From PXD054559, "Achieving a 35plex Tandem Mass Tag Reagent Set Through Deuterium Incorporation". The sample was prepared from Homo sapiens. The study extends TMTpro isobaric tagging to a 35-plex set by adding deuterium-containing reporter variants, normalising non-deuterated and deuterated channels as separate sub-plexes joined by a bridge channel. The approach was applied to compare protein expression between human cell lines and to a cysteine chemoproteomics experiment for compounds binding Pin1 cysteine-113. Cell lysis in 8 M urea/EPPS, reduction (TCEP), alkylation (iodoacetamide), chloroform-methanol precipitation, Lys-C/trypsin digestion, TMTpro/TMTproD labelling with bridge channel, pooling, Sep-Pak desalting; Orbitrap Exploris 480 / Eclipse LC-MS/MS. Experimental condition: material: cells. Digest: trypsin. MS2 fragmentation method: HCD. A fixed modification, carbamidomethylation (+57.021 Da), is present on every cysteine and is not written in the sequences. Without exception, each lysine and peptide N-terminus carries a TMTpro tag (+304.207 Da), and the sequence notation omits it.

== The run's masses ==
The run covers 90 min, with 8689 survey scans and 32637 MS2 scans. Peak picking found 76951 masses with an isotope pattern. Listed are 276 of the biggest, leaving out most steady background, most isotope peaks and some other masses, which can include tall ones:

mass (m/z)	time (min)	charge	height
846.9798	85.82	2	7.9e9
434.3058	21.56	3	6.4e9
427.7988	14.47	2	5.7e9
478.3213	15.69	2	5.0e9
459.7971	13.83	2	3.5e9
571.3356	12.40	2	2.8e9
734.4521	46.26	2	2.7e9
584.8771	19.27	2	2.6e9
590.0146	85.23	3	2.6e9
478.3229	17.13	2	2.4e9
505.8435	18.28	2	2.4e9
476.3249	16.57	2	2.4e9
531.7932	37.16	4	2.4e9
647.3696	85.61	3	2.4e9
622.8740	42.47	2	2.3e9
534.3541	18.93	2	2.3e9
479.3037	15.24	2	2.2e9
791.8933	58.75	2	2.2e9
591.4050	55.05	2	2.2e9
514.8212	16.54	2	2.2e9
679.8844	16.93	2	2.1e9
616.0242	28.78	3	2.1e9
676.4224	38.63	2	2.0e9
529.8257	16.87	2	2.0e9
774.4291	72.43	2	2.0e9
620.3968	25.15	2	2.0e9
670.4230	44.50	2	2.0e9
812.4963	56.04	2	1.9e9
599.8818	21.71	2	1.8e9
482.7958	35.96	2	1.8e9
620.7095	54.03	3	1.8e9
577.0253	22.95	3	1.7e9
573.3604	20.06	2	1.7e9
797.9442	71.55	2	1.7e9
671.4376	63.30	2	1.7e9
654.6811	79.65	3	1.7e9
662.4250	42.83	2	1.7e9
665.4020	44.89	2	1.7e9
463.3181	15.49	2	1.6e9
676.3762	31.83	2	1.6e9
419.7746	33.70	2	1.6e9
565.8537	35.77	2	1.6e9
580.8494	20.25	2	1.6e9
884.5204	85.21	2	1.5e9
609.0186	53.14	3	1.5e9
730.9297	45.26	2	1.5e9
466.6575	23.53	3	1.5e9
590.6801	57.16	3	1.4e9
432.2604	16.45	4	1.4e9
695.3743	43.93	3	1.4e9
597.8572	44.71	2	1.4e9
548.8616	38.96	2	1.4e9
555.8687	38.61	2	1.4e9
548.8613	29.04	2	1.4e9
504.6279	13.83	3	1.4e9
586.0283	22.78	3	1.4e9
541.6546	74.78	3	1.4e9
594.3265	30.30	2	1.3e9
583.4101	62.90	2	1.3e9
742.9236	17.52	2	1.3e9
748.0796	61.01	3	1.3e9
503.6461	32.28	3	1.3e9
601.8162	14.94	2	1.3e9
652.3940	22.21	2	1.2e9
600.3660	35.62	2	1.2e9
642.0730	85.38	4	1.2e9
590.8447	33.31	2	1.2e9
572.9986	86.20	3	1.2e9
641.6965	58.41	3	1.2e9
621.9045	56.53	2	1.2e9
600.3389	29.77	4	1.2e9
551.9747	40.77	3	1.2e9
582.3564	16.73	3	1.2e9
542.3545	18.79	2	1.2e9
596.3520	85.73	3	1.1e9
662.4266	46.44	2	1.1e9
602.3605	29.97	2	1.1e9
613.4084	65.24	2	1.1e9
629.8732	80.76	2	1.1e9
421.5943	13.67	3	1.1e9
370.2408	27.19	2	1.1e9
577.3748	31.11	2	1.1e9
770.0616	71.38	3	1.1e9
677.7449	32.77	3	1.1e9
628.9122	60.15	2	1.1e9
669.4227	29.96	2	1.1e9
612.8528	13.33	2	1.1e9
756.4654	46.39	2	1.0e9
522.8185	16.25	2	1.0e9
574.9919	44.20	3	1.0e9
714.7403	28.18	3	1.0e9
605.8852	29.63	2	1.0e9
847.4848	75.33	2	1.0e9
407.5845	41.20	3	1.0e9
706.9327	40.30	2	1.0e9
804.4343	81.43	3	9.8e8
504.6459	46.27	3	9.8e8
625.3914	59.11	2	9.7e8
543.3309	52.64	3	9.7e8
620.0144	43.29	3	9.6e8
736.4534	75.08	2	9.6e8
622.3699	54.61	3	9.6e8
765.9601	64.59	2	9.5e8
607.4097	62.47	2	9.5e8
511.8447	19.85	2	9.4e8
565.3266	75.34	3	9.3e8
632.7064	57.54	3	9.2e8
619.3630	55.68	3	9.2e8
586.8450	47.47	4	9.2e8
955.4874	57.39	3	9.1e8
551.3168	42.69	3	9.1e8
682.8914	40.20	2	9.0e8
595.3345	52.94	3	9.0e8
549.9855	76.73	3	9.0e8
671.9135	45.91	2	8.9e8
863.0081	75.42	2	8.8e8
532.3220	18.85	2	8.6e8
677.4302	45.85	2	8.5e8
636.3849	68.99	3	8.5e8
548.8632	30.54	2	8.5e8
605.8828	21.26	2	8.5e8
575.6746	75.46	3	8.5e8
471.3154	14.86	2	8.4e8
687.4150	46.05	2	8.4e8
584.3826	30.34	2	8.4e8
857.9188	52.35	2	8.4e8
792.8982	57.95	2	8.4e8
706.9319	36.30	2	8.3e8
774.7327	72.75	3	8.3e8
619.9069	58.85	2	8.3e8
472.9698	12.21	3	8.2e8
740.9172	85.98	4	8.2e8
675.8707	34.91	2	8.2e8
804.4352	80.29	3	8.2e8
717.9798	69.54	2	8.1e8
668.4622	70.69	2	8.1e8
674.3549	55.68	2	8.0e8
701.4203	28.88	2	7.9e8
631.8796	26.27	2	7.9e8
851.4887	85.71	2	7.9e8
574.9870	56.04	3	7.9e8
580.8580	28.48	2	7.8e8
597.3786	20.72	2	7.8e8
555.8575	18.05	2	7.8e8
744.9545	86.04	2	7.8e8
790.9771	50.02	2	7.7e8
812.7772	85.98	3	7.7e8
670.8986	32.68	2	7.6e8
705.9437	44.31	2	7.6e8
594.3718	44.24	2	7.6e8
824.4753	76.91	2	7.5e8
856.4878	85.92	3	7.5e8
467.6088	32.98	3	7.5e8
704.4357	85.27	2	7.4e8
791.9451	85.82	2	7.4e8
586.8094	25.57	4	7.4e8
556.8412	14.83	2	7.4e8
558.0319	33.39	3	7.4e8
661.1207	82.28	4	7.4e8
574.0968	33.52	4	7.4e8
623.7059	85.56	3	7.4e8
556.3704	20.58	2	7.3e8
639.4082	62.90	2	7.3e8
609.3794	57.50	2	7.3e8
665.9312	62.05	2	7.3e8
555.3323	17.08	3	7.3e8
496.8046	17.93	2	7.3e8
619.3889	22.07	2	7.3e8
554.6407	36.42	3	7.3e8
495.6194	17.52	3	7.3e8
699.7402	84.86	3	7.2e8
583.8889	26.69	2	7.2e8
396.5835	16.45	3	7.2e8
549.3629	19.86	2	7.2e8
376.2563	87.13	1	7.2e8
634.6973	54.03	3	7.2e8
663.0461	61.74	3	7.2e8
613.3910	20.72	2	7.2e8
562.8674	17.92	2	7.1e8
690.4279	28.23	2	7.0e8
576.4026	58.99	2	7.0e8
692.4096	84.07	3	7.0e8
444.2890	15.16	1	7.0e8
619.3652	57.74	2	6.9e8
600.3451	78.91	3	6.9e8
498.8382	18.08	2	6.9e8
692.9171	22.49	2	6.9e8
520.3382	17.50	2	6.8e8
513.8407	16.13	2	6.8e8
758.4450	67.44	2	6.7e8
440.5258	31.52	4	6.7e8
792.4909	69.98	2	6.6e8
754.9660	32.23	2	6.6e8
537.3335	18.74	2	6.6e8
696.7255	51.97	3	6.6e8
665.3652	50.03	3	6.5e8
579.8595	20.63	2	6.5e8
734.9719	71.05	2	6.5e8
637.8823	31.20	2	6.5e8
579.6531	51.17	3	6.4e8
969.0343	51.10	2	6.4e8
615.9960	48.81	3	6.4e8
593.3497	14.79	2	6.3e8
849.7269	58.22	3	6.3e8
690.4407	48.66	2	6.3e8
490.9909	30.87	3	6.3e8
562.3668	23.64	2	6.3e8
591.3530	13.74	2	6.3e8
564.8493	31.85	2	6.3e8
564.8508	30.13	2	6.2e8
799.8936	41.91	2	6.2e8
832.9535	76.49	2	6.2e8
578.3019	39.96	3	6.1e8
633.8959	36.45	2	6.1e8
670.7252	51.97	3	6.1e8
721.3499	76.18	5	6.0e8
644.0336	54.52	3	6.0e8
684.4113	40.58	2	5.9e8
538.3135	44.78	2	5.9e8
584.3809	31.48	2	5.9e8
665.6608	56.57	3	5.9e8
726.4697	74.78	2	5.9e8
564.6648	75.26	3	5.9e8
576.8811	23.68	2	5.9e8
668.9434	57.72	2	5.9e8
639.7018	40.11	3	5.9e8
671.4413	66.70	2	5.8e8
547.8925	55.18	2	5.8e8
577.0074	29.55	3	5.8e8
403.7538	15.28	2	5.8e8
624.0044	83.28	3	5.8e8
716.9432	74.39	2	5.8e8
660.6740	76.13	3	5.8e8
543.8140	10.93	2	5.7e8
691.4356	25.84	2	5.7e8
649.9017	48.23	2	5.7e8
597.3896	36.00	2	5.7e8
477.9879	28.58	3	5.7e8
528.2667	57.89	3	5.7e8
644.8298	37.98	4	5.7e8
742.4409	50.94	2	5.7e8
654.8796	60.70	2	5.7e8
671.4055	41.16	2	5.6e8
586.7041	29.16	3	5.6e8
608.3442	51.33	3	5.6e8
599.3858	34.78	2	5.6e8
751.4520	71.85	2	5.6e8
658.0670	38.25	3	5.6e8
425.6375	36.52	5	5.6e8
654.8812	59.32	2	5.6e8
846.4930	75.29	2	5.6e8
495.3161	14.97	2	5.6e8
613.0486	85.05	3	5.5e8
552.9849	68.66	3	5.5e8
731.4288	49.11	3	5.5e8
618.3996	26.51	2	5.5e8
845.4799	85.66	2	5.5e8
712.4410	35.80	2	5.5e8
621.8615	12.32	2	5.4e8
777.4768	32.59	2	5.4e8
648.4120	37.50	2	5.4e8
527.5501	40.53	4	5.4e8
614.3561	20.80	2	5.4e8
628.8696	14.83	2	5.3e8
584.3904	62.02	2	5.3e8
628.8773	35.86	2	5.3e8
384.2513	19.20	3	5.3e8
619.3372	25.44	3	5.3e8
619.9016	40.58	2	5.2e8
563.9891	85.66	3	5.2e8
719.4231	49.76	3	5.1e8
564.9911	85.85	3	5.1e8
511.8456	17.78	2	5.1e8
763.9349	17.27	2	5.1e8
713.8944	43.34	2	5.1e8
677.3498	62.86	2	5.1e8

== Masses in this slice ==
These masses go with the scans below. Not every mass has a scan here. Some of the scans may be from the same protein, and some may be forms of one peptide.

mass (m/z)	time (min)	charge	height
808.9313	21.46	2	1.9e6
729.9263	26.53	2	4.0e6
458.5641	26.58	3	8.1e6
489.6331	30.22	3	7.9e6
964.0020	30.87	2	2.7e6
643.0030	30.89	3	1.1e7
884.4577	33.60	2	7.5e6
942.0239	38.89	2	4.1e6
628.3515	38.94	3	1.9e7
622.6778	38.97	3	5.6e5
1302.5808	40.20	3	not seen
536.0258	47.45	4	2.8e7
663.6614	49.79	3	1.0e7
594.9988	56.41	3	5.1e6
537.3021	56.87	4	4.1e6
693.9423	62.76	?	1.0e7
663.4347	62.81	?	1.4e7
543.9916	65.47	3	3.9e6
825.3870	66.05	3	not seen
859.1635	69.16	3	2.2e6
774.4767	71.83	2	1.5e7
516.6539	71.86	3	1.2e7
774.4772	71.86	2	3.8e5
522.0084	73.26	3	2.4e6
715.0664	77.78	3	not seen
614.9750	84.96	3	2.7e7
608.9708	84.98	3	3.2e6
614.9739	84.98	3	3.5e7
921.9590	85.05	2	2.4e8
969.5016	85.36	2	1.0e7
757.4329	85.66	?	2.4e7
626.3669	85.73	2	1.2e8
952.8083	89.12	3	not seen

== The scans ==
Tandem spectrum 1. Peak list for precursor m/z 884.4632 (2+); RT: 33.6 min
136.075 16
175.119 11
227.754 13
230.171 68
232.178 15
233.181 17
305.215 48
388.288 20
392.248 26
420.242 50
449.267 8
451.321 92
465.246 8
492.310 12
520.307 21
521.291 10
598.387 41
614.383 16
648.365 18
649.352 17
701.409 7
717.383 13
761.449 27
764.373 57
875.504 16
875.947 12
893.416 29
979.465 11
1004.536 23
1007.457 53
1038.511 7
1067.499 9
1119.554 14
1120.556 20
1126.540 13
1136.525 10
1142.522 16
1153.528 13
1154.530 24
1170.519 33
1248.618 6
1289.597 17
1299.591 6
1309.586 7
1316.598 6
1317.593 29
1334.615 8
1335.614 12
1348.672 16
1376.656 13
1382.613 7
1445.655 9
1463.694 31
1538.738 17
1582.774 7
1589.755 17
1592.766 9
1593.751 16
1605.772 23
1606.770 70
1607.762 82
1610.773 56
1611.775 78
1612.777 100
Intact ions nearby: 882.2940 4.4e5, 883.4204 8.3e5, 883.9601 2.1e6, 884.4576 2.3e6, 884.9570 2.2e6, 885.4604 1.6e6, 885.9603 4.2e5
Annotated peaks:
451.321: y1
764.373: b4
1007.457: b6
420.242: b1
305.215: cleaved tag
598.387: y2
1170.519: b7
893.416: b5
1317.593: b8
761.449: y3
392.248: a1
1004.536: y5
1289.597: a8
649.352: b3
875.504: y4
1142.522: a7
136.075: imm Y
1348.672: y8
1119.554: y6
875.947: parent-NH3^2+
979.465: a6
521.291: b2
1299.591: b8-H2O
Proposed sequence: DTQDENYFK (confidence 90%)

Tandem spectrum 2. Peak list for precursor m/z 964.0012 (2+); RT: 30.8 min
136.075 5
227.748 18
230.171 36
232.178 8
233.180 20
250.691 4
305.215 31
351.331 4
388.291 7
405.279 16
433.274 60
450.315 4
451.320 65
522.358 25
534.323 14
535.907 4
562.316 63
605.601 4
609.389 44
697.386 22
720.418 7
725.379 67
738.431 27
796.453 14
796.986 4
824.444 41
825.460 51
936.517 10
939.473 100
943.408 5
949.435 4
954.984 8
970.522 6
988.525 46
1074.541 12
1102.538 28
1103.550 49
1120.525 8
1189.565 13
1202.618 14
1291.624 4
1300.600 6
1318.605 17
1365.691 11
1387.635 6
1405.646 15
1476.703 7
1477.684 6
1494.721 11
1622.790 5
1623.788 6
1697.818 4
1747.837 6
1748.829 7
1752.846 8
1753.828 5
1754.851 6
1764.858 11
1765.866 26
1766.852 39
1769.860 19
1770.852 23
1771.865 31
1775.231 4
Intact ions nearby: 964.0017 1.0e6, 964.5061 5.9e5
Annotated peaks:
939.473: b5
725.379: b3
451.320: y1
562.316: b2
433.274: b1
825.460: y5
1103.550: y7
988.525: y6
609.389: y3
824.444: b4
305.215: cleaved tag
1102.538: b6
738.431: y4
522.358: y2
697.386: a3
1318.605: b8
405.279: a1
1405.646: b9
1202.618: y8
534.323: a2
796.453: a4
1189.565: b7
1074.541: a6
1494.721: y10
1365.691: y9
954.984: parent-H2O^2+
720.418: y4-H2O
1387.635: b9-H2O
1300.600: b8-H2O
970.522: y6-H2O
136.075: imm Y
Proposed sequence: QEYVDYSESAK (confidence 99%)

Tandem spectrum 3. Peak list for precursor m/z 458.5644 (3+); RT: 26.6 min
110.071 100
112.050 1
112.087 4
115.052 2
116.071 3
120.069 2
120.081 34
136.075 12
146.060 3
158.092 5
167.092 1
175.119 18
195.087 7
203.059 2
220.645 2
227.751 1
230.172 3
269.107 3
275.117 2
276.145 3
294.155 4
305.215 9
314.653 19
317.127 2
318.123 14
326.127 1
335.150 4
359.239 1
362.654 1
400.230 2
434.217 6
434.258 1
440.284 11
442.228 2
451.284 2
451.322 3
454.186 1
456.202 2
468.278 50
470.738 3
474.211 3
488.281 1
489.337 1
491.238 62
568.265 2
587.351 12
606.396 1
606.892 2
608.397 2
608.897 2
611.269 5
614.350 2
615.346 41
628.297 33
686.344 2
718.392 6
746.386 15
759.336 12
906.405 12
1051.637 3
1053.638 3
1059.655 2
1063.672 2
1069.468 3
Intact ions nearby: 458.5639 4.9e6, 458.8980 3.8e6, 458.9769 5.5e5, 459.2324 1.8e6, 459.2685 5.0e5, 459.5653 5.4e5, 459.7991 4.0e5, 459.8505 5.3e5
Annotated peaks:
110.071: imm H
491.238: y4
468.278: b1
615.346: b2
120.081: imm F
628.297: y5
314.653: y5^2+
175.119: y1
746.386: b3
318.123: y2-NH3
587.351: a2
136.075: imm Y
906.405: y7
759.336: y6
440.284: a1
305.215: cleaved tag
195.087: internal HG
434.217: y3
718.392: a3
611.269: y5-NH3
158.092: y1-NH3
335.150: y2
294.155: internal HGV
112.087: imm R-NH3
474.211: y4-NH3
269.107: internal MH
470.738: b5^2+
442.228: b4^2+
317.127: internal GVC
454.186: internal HGVC
326.127: internal MHG
167.092: internal HG-CO
Proposed sequence: YFMHGVCR (confidence 99%)

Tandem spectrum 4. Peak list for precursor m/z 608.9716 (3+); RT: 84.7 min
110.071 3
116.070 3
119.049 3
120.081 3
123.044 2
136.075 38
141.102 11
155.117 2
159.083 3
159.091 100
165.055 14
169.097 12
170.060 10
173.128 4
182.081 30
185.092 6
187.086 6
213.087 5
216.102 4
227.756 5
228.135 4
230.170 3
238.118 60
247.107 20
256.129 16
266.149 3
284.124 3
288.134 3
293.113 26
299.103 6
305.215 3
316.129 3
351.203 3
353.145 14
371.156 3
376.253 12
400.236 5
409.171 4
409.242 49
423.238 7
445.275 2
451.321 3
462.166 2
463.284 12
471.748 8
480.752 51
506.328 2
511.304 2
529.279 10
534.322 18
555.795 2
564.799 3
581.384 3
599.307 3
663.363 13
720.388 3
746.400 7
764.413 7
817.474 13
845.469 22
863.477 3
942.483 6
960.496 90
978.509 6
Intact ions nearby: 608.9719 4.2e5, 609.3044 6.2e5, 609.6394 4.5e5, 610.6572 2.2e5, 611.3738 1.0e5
Annotated peaks: none
Proposed sequence: not identified

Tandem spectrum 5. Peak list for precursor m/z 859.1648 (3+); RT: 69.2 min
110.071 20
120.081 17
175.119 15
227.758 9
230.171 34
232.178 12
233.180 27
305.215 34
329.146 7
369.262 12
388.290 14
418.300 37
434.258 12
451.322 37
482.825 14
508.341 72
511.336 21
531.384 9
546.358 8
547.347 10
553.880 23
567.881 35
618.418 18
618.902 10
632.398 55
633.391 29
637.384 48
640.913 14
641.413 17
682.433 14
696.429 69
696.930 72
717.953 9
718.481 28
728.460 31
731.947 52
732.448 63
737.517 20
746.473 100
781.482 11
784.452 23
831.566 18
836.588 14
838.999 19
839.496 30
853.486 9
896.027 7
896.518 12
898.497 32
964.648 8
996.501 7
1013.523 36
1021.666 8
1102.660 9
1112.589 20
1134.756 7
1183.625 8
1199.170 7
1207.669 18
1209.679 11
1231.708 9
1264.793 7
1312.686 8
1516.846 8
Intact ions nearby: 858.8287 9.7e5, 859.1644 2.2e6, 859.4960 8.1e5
Annotated peaks: none
Proposed sequence: unassigned

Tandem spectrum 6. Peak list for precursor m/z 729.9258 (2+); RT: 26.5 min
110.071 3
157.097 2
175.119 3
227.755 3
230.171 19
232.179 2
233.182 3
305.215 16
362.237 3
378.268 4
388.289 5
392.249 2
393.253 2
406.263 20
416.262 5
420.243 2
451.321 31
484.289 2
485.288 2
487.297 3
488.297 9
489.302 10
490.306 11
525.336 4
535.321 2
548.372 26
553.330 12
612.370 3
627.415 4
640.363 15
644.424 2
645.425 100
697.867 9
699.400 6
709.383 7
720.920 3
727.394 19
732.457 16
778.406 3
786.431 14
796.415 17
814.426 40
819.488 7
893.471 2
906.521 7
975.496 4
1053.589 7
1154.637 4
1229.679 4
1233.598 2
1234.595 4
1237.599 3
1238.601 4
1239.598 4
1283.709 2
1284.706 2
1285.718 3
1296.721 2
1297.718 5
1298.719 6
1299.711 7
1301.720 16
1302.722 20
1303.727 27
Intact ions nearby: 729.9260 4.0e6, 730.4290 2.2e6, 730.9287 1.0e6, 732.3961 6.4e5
Annotated peaks:
645.425: y3
814.426: b5
451.321: y1
548.372: y2
406.263: b1
727.394: b4
796.415: b5-H2O
732.457: y4
305.215: cleaved tag
640.363: b3
786.431: a5
553.330: b2
906.521: y6
709.383: b4-H2O
1053.589: y7
819.488: y5
699.400: a4
378.268: a1
525.336: a2
627.415: y3-H2O
612.370: a3
720.920: parent-H2O^2+
893.471: b6-H2O
535.321: b2-H2O
Proposed sequence: TFSSSPPK (confidence 99%)

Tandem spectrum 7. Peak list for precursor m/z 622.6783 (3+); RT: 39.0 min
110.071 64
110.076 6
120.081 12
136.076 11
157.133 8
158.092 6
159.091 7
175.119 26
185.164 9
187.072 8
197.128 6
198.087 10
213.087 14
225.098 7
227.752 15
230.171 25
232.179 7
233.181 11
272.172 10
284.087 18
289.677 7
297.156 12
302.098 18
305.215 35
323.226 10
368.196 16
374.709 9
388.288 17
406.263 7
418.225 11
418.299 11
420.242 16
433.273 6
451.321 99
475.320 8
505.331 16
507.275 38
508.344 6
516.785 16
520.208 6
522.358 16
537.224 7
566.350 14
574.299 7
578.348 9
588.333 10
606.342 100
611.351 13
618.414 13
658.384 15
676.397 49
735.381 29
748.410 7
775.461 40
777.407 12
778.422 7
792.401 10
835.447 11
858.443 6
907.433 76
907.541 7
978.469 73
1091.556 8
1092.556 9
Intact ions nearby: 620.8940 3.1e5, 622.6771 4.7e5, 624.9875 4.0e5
Annotated peaks:
606.342: b3
451.321: y1
907.433: b6
978.469: b7
676.397: y4
775.461: y5
507.275: b2
305.215: cleaved tag
735.381: b4
284.087: internal EGD-H2O
302.098: internal EGD
420.242: b1
505.331: y2-NH3
522.358: y2
658.384: y4-H2O
792.401: b5
588.333: b3-H2O
1092.556: b8 M+1
578.348: a3
1091.556: b8
187.072: internal EG
Proposed sequence: DSVEGDALVN(-nh3)GAK (confidence 70%)

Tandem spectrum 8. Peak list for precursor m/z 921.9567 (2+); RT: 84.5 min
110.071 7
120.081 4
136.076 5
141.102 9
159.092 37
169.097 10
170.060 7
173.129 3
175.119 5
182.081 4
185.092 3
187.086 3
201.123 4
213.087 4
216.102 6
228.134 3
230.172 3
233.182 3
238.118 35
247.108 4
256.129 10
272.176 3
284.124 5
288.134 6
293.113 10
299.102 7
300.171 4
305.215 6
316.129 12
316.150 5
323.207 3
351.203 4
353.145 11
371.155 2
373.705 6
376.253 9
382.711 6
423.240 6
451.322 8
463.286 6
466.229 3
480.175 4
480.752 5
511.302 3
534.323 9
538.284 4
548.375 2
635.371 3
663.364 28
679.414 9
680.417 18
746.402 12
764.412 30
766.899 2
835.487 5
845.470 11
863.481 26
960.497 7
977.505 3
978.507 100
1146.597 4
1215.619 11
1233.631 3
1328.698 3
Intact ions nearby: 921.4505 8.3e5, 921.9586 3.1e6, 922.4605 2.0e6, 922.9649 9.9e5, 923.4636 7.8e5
Annotated peaks:
978.507: b7
159.092: imm W
238.118: internal PAS-H2O
764.412: b5
663.364: b4
863.481: b6
316.129: internal WE
746.402: b5-H2O
845.470: b6-H2O
1215.619: b10-H2O
256.129: internal PAS
169.097: internal PA
293.113: y2-H2O
141.102: internal PA-CO
376.253: b1
534.323: b3
960.497: b7-H2O
288.134: internal WE-CO
463.286: b2
305.215: cleaved tag
136.076: imm Y
316.150: internal TVD
835.487: a6
284.124: internal DPA
300.171: internal LW
213.087: internal DP
201.123: internal TV
1146.597: b9
182.081: y1
1233.631: b10
185.092: internal DP-CO
1328.698: b11-H2O
173.129: internal TV-CO
272.176: internal LW-CO
635.371: a4
371.155: internal DPAS
Proposed sequence: ASAETVDPASLWEY (confidence 99%)

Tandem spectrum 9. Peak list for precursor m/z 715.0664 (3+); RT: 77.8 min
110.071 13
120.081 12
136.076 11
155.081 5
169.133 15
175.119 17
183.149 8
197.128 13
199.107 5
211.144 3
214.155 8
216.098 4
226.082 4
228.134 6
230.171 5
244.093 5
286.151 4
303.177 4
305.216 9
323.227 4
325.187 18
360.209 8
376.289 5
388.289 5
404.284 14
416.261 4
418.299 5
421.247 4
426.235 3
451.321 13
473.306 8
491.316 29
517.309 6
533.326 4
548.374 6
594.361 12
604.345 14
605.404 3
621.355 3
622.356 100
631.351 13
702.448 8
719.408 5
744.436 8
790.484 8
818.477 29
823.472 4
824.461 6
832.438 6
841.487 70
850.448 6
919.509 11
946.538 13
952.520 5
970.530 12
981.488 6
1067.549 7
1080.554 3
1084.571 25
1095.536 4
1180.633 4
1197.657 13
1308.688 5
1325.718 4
Annotated peaks:
622.356: b3
841.487: y7
818.477: b5
491.316: b2
1084.571: y9
325.187: internal PVQ
175.119: y1
169.133: internal PV-CO
404.284: b1
604.345: b3-H2O
631.351: y5
946.538: b6
1197.657: y10
197.128: internal PV
594.361: a3
970.530: y8
305.216: cleaved tag
744.436: y6
183.149: internal PL-CO
473.306: b2-H2O
790.484: a5
1067.549: y9-NH3
517.309: y4
228.134: internal VQ
824.461: y7-NH3
1308.688: y11-NH3
952.520: y8-H2O
376.289: a1
719.408: b4
244.093: internal NE
303.177: y2
216.098: internal NT
416.261: y3
1180.633: y10-NH3
1325.718: y11
226.082: internal NE-H2O
823.472: y7-H2O
421.247: y7^2+
286.151: y2-NH3
211.144: internal PL
426.235: internal PLNT
Proposed sequence: VSMPVQLNEPLNTLQR (confidence 99%)

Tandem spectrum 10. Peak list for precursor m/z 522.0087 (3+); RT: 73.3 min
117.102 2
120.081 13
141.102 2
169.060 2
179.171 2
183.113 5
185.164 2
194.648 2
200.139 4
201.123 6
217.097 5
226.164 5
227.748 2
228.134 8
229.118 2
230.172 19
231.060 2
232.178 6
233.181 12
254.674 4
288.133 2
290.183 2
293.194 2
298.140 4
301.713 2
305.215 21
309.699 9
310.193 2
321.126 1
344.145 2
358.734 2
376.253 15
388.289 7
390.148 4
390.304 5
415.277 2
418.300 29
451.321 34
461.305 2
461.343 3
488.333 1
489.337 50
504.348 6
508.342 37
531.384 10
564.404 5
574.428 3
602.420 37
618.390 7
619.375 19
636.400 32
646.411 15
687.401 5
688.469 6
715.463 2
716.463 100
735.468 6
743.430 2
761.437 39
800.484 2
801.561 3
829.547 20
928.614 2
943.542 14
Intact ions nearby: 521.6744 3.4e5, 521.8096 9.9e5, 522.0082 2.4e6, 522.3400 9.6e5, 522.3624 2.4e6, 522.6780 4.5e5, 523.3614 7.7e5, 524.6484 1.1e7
Annotated peaks:
716.463: b4
489.337: b2
602.420: b3
508.342: y2
451.321: y1
636.400: y3
305.215: cleaved tag
829.547: b5
619.375: y3-NH3
376.253: b1
228.134: internal IN
618.390: y3-H2O
688.469: a4
735.468: y4
226.164: y1^2+
200.139: internal IN-CO
254.674: y2^2+
574.428: a3
461.343: a2
310.193: y3-NH3^2+
928.614: b6
Proposed sequence: ALINLVQGK (confidence 99%)

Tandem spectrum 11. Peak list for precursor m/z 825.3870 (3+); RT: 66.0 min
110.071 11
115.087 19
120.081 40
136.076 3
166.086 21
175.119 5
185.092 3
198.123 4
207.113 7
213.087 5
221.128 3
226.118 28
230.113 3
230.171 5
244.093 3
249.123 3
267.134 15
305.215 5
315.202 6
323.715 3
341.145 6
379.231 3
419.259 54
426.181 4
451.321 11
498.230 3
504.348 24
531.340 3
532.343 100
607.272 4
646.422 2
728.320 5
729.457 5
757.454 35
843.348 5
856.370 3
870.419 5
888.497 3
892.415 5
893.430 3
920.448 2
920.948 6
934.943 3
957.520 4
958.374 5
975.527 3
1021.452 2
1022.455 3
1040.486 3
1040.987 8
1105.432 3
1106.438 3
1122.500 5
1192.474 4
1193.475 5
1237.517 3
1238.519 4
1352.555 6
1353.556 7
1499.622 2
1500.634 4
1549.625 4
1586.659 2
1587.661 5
Annotated peaks:
532.343: b2
419.259: b1
120.081: imm F
757.454: b4
226.118: internal PQ
504.348: a2
166.086: y1
267.134: y2
1353.556: y11 M+1
341.145: internal PDQ
1352.555: y11
213.087: internal PD
729.457: a4
305.215: cleaved tag
1122.500: y9
892.415: y7
1500.634: y12 M+1
198.123: internal PQ-CO
1238.519: y10 M+1
957.520: b6-H2O
607.272: y5
1237.517: y10
888.497: b5
185.092: internal PD-CO
249.123: y2-H2O
498.230: internal REPD
975.527: b6
1022.455: y8 M+1
244.093: internal DQ
230.113: internal QT
1040.486: b15^2+
1586.659: y13
1021.452: y8
1499.622: y12
Proposed sequence: NIPQMSFDDTEREPDQTF (confidence 99%)

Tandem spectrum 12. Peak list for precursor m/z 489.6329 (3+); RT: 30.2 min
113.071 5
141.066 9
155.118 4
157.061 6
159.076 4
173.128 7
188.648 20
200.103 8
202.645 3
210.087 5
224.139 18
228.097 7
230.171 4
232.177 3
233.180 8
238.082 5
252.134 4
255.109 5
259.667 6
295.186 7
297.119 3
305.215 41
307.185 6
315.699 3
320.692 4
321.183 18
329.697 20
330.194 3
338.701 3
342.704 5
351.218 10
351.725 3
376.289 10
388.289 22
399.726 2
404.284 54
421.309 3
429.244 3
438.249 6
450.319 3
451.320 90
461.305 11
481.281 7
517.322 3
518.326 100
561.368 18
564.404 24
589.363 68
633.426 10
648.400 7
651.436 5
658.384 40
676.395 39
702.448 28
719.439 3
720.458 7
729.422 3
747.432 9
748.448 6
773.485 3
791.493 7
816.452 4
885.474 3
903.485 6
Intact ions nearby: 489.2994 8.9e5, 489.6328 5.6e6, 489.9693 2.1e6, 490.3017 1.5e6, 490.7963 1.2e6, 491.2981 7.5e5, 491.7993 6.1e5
Annotated peaks: none
Proposed sequence: unidentified

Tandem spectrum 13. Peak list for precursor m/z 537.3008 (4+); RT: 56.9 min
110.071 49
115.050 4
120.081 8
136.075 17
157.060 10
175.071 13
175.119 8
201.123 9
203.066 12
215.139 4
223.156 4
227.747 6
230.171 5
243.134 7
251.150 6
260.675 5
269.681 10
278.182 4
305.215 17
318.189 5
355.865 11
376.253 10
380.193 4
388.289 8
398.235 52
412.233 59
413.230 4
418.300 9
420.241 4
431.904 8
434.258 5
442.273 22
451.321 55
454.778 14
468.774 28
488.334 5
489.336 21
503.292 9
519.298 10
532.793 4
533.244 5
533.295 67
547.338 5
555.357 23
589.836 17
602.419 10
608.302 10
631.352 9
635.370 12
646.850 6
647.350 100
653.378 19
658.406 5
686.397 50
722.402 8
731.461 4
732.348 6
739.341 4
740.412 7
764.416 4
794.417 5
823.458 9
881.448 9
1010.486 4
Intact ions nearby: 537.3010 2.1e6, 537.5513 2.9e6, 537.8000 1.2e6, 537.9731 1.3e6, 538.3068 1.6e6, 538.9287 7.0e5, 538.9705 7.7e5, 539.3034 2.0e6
Annotated peaks:
647.350: b8^2+
533.295: b6^2+
412.233: b4^2+
451.321: y1
686.397: b3
110.071: imm H
468.774: b5^2+
555.357: b2
442.273: b1
653.378: y3
305.215: cleaved tag
589.836: b7^2+
175.071: internal SD-CO
635.370: y3-H2O
203.066: internal SD
355.865: b6^3+
269.681: y2^2+
823.458: b4
201.123: internal IS
722.402: y4-H2O
431.904: b8^3+
740.412: y4
243.134: internal LE
251.150: internal HL
318.189: y3-H2O^2+
658.406: a3
260.675: y2-H2O^2+
380.193: internal HLE
215.139: internal LE-CO
278.182: b2^2+
223.156: internal HL-CO
532.793: parent-H2O^4+
Proposed sequence: HLMHLELDISDSK (confidence 99%)

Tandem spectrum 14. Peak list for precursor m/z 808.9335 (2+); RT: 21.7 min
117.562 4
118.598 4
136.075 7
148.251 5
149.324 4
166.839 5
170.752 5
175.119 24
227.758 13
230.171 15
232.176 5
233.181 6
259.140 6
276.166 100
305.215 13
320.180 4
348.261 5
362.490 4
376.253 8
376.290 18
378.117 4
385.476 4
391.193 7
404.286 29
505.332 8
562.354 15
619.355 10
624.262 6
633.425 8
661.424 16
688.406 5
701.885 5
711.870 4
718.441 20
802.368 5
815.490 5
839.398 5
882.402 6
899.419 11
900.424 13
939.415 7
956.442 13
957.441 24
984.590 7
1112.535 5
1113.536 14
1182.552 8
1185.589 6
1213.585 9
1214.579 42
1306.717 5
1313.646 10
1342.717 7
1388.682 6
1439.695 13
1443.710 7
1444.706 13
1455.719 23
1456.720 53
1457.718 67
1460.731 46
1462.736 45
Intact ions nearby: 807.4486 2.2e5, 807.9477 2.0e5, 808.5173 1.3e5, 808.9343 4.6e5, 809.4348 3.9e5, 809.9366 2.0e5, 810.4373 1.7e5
Annotated peaks:
276.166: y2
404.286: b1
175.119: y1
718.441: b5
376.290: a1
661.424: b4
562.354: b3
956.442: y9
305.215: cleaved tag
899.419: y8
1213.585: y12
633.425: a4
505.332: b2
939.415: y9-NH3
391.193: y3
259.140: y2-NH3
882.402: y8-NH3
624.262: internal PPANED
802.368: y7
1112.535: y11
815.490: b6
Proposed sequence: VTGVGPPANEDTR (confidence 99%)

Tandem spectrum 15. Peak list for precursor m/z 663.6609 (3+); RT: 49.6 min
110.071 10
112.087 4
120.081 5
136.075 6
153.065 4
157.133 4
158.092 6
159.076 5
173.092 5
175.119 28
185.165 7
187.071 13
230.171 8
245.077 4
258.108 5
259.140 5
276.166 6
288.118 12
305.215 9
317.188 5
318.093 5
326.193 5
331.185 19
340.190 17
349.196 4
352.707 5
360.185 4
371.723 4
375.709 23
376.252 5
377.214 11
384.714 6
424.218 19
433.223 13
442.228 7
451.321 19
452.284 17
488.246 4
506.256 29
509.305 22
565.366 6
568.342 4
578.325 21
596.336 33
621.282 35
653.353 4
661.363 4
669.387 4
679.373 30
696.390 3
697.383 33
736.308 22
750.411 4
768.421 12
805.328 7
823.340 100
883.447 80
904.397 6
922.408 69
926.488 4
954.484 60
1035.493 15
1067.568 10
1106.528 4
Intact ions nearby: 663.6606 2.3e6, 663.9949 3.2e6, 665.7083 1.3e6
Annotated peaks:
823.340: y7
883.447: b6
922.408: y8
954.484: b7
621.282: y5
596.336: b3
697.383: b4
679.373: b4-H2O
506.256: y4
175.119: y1
736.308: y6
509.305: b2
578.325: b3-H2O
452.284: b1
1035.493: y9
187.071: internal AD
288.118: internal TAD
768.421: b5
377.214: y3
1067.568: b8
305.215: cleaved tag
805.328: y7-H2O
158.092: y1-NH3
276.166: y2
904.397: y8-H2O
159.076: internal AD-CO
259.140: y2-NH3
120.081: imm F
258.108: internal ADA
318.093: internal SDD
173.092: internal TA
926.488: a7
1106.528: y10
669.387: a4
112.087: imm R-NH3
488.246: y4-H2O
360.185: y3-NH3
245.077: internal DE
750.411: b5-H2O
568.342: a3
Proposed sequence: FGSTADALVSDDETTR (confidence 99%)

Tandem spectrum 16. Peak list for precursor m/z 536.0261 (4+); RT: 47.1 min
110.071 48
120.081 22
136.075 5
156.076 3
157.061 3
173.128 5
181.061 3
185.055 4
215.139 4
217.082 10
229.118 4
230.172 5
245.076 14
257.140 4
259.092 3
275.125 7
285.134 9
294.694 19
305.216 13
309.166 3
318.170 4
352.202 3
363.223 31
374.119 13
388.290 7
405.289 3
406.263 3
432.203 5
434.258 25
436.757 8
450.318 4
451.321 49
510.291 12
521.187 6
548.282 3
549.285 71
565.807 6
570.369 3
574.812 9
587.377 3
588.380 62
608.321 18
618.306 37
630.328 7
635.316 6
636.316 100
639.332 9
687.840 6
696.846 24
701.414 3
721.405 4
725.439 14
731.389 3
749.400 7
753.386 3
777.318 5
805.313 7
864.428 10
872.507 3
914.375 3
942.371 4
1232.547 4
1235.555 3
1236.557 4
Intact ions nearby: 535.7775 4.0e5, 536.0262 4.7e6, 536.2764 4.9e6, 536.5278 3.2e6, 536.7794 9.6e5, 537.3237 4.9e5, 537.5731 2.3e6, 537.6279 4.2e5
Annotated peaks:
636.316: b3
549.285: b2
588.380: y2
451.321: y1
110.071: imm H
618.306: b3-H2O
363.223: y3^2+
434.258: b1
696.846: y8^2+
120.081: imm F
294.694: y2^2+
608.321: a3
725.439: y3
245.076: internal DE
374.119: internal DEE
305.216: cleaved tag
510.291: y5^2+
217.082: internal DE-CO
864.428: b5
285.134: internal FH
574.812: y6^2+
639.332: y7^2+
436.757: y4^2+
749.400: b4
275.125: internal HH
630.328: y7-H2O^2+
565.807: y6-H2O^2+
521.187: internal DEEF
687.840: y8-H2O^2+
432.203: internal FFH
229.118: internal LD
721.405: a4
257.140: internal FH-CO
872.507: y4
259.092: internal EE
731.389: b4-H2O
753.386: y9^2+
570.369: y2-H2O
406.263: a1
Proposed sequence: EDSLDEEFFHHK (confidence 99%)

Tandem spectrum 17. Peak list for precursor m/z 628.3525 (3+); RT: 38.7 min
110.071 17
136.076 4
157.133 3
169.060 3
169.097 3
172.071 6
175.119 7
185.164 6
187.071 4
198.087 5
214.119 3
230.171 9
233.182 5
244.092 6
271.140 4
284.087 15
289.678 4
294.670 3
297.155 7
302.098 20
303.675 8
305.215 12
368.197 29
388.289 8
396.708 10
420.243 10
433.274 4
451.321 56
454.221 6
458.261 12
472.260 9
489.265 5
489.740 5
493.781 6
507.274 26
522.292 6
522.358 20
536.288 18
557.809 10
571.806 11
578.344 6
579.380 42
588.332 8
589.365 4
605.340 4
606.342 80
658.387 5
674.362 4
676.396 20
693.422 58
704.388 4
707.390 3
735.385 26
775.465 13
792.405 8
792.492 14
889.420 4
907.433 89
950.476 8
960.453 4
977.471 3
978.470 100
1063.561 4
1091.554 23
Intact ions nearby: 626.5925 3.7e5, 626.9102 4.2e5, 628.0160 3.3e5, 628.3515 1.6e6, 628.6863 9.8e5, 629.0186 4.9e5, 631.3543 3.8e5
Annotated peaks:
978.470: b7
907.433: b6
606.342: b3
693.422: y4
451.321: y1
579.380: y3
507.274: b2
735.385: b4
1091.554: b8
676.396: y4-NH3
522.358: y2
302.098: internal EGD
284.087: internal EGD-H2O
792.492: y5
775.465: y5-NH3
305.215: cleaved tag
420.243: b1
792.405: b5
950.476: a7
588.332: b3-H2O
244.092: internal GDA
172.071: internal NG
578.344: a3
489.265: b2-H2O
889.420: b6-H2O
271.140: internal VNG
1063.561: a8
960.453: b7-H2O
187.071: internal EG
214.119: internal VN
169.060: internal EG-H2O
707.390: a4
Proposed sequence: DSVEGDALVNGAK (confidence 99%)

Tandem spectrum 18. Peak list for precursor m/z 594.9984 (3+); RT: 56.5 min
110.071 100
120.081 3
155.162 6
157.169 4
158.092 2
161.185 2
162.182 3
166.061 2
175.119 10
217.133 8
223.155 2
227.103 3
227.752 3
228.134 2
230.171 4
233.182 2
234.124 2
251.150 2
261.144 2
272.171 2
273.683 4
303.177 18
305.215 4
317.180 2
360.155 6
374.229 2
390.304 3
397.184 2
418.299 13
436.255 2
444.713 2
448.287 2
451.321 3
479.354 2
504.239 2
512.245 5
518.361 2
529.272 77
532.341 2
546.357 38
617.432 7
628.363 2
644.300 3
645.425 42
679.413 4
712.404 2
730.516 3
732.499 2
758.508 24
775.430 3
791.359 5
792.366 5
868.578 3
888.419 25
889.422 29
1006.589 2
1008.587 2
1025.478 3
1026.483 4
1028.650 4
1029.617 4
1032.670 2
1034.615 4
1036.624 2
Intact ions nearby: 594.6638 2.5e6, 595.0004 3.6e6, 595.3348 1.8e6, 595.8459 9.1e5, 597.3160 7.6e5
Annotated peaks:
110.071: imm H
529.272: y4
645.425: b3
546.357: b2
888.419: y7
758.508: b4
303.177: y2
418.299: b1
175.119: y1
617.432: a3
360.155: internal PFD
512.245: y4-NH3
791.359: y6
305.215: cleaved tag
227.103: internal PE
730.516: a4
644.300: y5
390.304: a1
120.081: imm F
1025.478: y8
223.155: internal LH-CO
444.713: y7^2+
251.150: internal LH
448.287: b5^2+
518.361: a2
158.092: y1-NH3
504.239: y8-H2O^2+
228.134: internal QV
Proposed sequence: LQVLHPFDPEQR (confidence 99%)

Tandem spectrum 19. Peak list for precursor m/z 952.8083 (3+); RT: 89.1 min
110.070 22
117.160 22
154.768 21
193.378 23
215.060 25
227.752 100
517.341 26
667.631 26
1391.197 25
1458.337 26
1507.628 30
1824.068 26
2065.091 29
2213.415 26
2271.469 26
Annotated peaks: none
Proposed sequence: unassigned

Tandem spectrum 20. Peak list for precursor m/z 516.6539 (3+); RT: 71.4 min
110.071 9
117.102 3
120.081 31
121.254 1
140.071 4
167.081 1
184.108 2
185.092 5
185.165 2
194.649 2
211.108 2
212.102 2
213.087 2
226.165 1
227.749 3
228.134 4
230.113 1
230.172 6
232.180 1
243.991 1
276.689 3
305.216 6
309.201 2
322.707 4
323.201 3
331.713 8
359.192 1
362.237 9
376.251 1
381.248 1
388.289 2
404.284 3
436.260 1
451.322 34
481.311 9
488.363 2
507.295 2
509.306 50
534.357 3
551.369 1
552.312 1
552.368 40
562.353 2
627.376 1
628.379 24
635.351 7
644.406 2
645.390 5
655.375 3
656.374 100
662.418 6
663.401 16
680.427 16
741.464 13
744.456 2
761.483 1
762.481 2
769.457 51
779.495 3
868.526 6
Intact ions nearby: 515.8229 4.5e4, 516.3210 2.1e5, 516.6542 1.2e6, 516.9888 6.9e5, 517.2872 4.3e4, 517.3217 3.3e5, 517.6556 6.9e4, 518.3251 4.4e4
Annotated peaks:
656.374: b3
769.457: b4
509.306: b2
552.368: y2
451.322: y1
120.081: imm F
628.379: a3
663.401: y3-NH3
680.427: y3
741.464: a4
362.237: b1
481.311: a2
331.713: y3-H2O^2+
305.216: cleaved tag
662.418: y3-H2O
868.526: b5
228.134: internal VQ
276.689: y2^2+
779.495: y4
534.357: y2-H2O
507.295: internal FFLV
212.102: internal QT-H2O
226.165: y1^2+
230.113: internal QT
761.483: y4-H2O
381.248: y4-H2O^2+
Proposed sequence: GFFLVQTK (confidence 99%)

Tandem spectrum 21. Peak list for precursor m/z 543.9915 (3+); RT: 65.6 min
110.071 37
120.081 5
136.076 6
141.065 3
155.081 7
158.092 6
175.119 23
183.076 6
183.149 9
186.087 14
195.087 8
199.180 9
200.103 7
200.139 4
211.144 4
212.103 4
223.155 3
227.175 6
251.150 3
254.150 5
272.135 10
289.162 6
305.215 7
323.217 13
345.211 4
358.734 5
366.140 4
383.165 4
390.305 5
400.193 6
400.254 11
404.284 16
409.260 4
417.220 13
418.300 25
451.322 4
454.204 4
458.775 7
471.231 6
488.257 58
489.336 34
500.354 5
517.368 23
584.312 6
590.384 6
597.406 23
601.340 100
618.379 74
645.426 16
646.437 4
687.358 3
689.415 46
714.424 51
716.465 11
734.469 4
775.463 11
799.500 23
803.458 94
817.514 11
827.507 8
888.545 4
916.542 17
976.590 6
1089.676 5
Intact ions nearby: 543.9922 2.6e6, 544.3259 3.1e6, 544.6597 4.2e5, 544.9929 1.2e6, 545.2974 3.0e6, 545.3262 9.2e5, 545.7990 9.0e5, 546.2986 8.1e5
Annotated peaks:
601.340: y5
803.458: b5
618.379: b3
488.257: y4
714.424: y6
689.415: b4
489.336: b2
418.300: b1
175.119: y1
916.542: b6
186.087: internal AN
417.220: y3
775.463: a5
272.135: y2-NH3
199.180: internal LL-CO
827.507: y7
200.103: internal AQ
305.215: cleaved tag
158.092: y1-NH3
471.231: y4-NH3
289.162: y2
400.193: y3-NH3
590.384: a3
584.312: y5-NH3
227.175: internal LL
390.305: a1
888.545: a6
Proposed sequence: LAEANLLLAQNR (confidence 99%)

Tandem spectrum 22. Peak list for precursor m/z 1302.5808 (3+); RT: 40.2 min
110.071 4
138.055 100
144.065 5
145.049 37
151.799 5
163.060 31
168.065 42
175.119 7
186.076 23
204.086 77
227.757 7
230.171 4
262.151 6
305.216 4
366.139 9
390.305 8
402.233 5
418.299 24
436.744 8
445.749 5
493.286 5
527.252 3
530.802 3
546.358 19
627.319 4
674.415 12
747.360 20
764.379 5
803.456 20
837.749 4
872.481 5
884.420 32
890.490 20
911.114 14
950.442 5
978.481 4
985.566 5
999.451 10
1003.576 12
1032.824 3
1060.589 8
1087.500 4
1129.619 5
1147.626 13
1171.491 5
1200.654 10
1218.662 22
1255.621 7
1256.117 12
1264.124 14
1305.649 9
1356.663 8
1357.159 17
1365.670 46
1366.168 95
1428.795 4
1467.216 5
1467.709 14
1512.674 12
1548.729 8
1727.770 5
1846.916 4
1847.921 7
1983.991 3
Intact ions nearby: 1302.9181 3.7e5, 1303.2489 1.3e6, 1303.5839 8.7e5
Annotated peaks:
138.055: ox HexNAc fragment
1366.168: Y1^2+ M+1
204.086: ox HexNAc
1365.670: Y1^2+
168.065: ox HexNAc-2H2O
418.299: b1
186.076: ox HexNAc-H2O
1218.662: b9
803.456: b4
890.490: b5
546.358: b2
1467.709: Y2^2+ M+1
1264.124: Y0^2+
1147.626: b8
674.415: b3
1003.576: b6
1200.654: b9-H2O
366.139: ox HexHexNAc
390.305: a1
1060.589: b7
1847.921: b15 M+1
175.119: y1
262.151: y2
985.566: b6-H2O
1129.619: b8-H2O
872.481: b5-H2O
144.065: ox HexNAc fragment
1467.216: Y2^2+
110.071: imm H
978.481: Y2^3+
305.216: cleaved tag
1846.916: b15
1428.795: b11
1983.991: b16
527.252: y5-NH3
Proposed sequence: IQQESLGSAPLMGDDHPN(HexNAc2Hex6)ASR (confidence 90%)

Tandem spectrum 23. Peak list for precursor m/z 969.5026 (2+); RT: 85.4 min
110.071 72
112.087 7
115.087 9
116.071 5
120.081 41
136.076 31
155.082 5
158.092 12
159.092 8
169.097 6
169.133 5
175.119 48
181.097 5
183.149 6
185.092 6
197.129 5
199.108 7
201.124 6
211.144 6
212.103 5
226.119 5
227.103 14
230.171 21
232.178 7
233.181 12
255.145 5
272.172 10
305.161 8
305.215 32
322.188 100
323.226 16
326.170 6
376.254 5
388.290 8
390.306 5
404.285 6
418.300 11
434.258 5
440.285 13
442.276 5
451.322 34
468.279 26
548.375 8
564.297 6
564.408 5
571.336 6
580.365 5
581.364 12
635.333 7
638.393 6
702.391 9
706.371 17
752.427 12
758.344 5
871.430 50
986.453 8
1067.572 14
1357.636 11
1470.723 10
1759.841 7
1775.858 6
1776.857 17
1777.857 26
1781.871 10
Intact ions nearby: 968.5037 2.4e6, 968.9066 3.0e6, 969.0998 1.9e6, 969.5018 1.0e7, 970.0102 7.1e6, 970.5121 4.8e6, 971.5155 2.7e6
Annotated peaks:
322.188: y2
871.430: y7
175.119: y1
120.081: imm F
305.215: cleaved tag
136.076: imm Y
468.279: b1
1067.572: b7
440.285: a1
581.364: b2
158.092: y1-NH3
752.427: b4
1357.636: y12
1470.723: y13
305.161: y2-NH3
986.453: y8
112.087: imm R-NH3
201.124: internal TV
758.344: y6
Proposed sequence: YLGNTVDLSSFDFR (confidence 99%)

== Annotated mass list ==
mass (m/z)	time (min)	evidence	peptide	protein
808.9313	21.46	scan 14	VTGVGPPANEDTR	SNAPC4
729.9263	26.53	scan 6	TFSSSPPK	PTPN13
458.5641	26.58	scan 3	YFMHGVCR	MKRN2
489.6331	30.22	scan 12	unknown	-
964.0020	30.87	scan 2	QEYVDYSESAK	DKC1
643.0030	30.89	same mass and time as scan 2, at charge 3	QEYVDYSESAK	DKC1
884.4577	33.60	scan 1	DTQDENYFK	PTPN13
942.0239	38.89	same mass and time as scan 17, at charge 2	DSVEGDALVNGAK	MIA3
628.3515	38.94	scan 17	DSVEGDALVNGAK	MIA3
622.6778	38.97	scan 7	DSVEGDALVN(-nh3)GAK (uncertain)	MIA3, if the peptide is right
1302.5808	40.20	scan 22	IQQESLGSAPLMGDDHPN(HexNAc2Hex6)ASR	MIA3
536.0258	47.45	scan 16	EDSLDEEFFHHK	MIA3
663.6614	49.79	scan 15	FGSTADALVSDDETTR	MIA3
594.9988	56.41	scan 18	LQVLHPFDPEQR	MKRN2
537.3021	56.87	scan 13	HLMHLELDISDSK	POR
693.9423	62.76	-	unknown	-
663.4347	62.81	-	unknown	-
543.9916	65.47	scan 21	LAEANLLLAQNR	SNAPC4
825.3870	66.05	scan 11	NIPQMSFDDTEREPDQTF	PITHD1
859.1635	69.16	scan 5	unknown	-
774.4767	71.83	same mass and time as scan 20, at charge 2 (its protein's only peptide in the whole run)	GFFLVQTK	RP2 (rests on one peptide)
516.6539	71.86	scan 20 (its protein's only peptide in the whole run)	GFFLVQTK	RP2 (rests on one peptide)
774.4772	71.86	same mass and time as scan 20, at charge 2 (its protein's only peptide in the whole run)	GFFLVQTK	RP2 (rests on one peptide)
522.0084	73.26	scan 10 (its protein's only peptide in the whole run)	ALINLVQGK	FANCB (rests on one peptide)
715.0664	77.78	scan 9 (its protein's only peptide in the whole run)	VSMPVQLNEPLNTLQR	OSBPL7 (rests on one peptide)
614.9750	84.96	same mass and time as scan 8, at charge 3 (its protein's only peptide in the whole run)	ASAETVDPASLWEY	FSCN1 (rests on one peptide)
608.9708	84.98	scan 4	unknown	-
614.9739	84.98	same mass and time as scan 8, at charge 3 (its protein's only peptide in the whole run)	ASAETVDPASLWEY	FSCN1 (rests on one peptide)
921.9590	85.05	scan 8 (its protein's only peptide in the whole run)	ASAETVDPASLWEY	FSCN1 (rests on one peptide)
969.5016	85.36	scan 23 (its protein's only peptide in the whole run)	YLGNTVDLSSFDFR	MBD2 (rests on one peptide)
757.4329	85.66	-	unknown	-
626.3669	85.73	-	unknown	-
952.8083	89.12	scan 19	unknown	-

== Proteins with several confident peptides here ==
- Scans 1 and 6: 2 peptides of Tyrosine-protein phosphatase non-receptor type 13 (PTPN13, Q12923). These scans cover residues 248-256 and 1355-1362 of its 2485 residues.
- Scans 3 and 18: 2 peptides of E3 ubiquitin-protein ligase makorin-2 (MKRN2, Q9H000). These scans cover residues 10-17 and 198-209 of its 416 residues.
- Scans 14 and 21: 2 peptides of snRNA-activating protein complex subunit 4 (SNAPC4, Q5SXM2). These scans cover residues 101-112 and 154-166 of its 1469 residues.
- Scans 15, 16, 17 and 22: 4 peptides of Transport and Golgi organization protein 1 homolog (MIA3, Q5JRA6). These scans cover residues 279-294, 572-605 and 684-695 of its 1907 residues. Scan 7 may belong here too.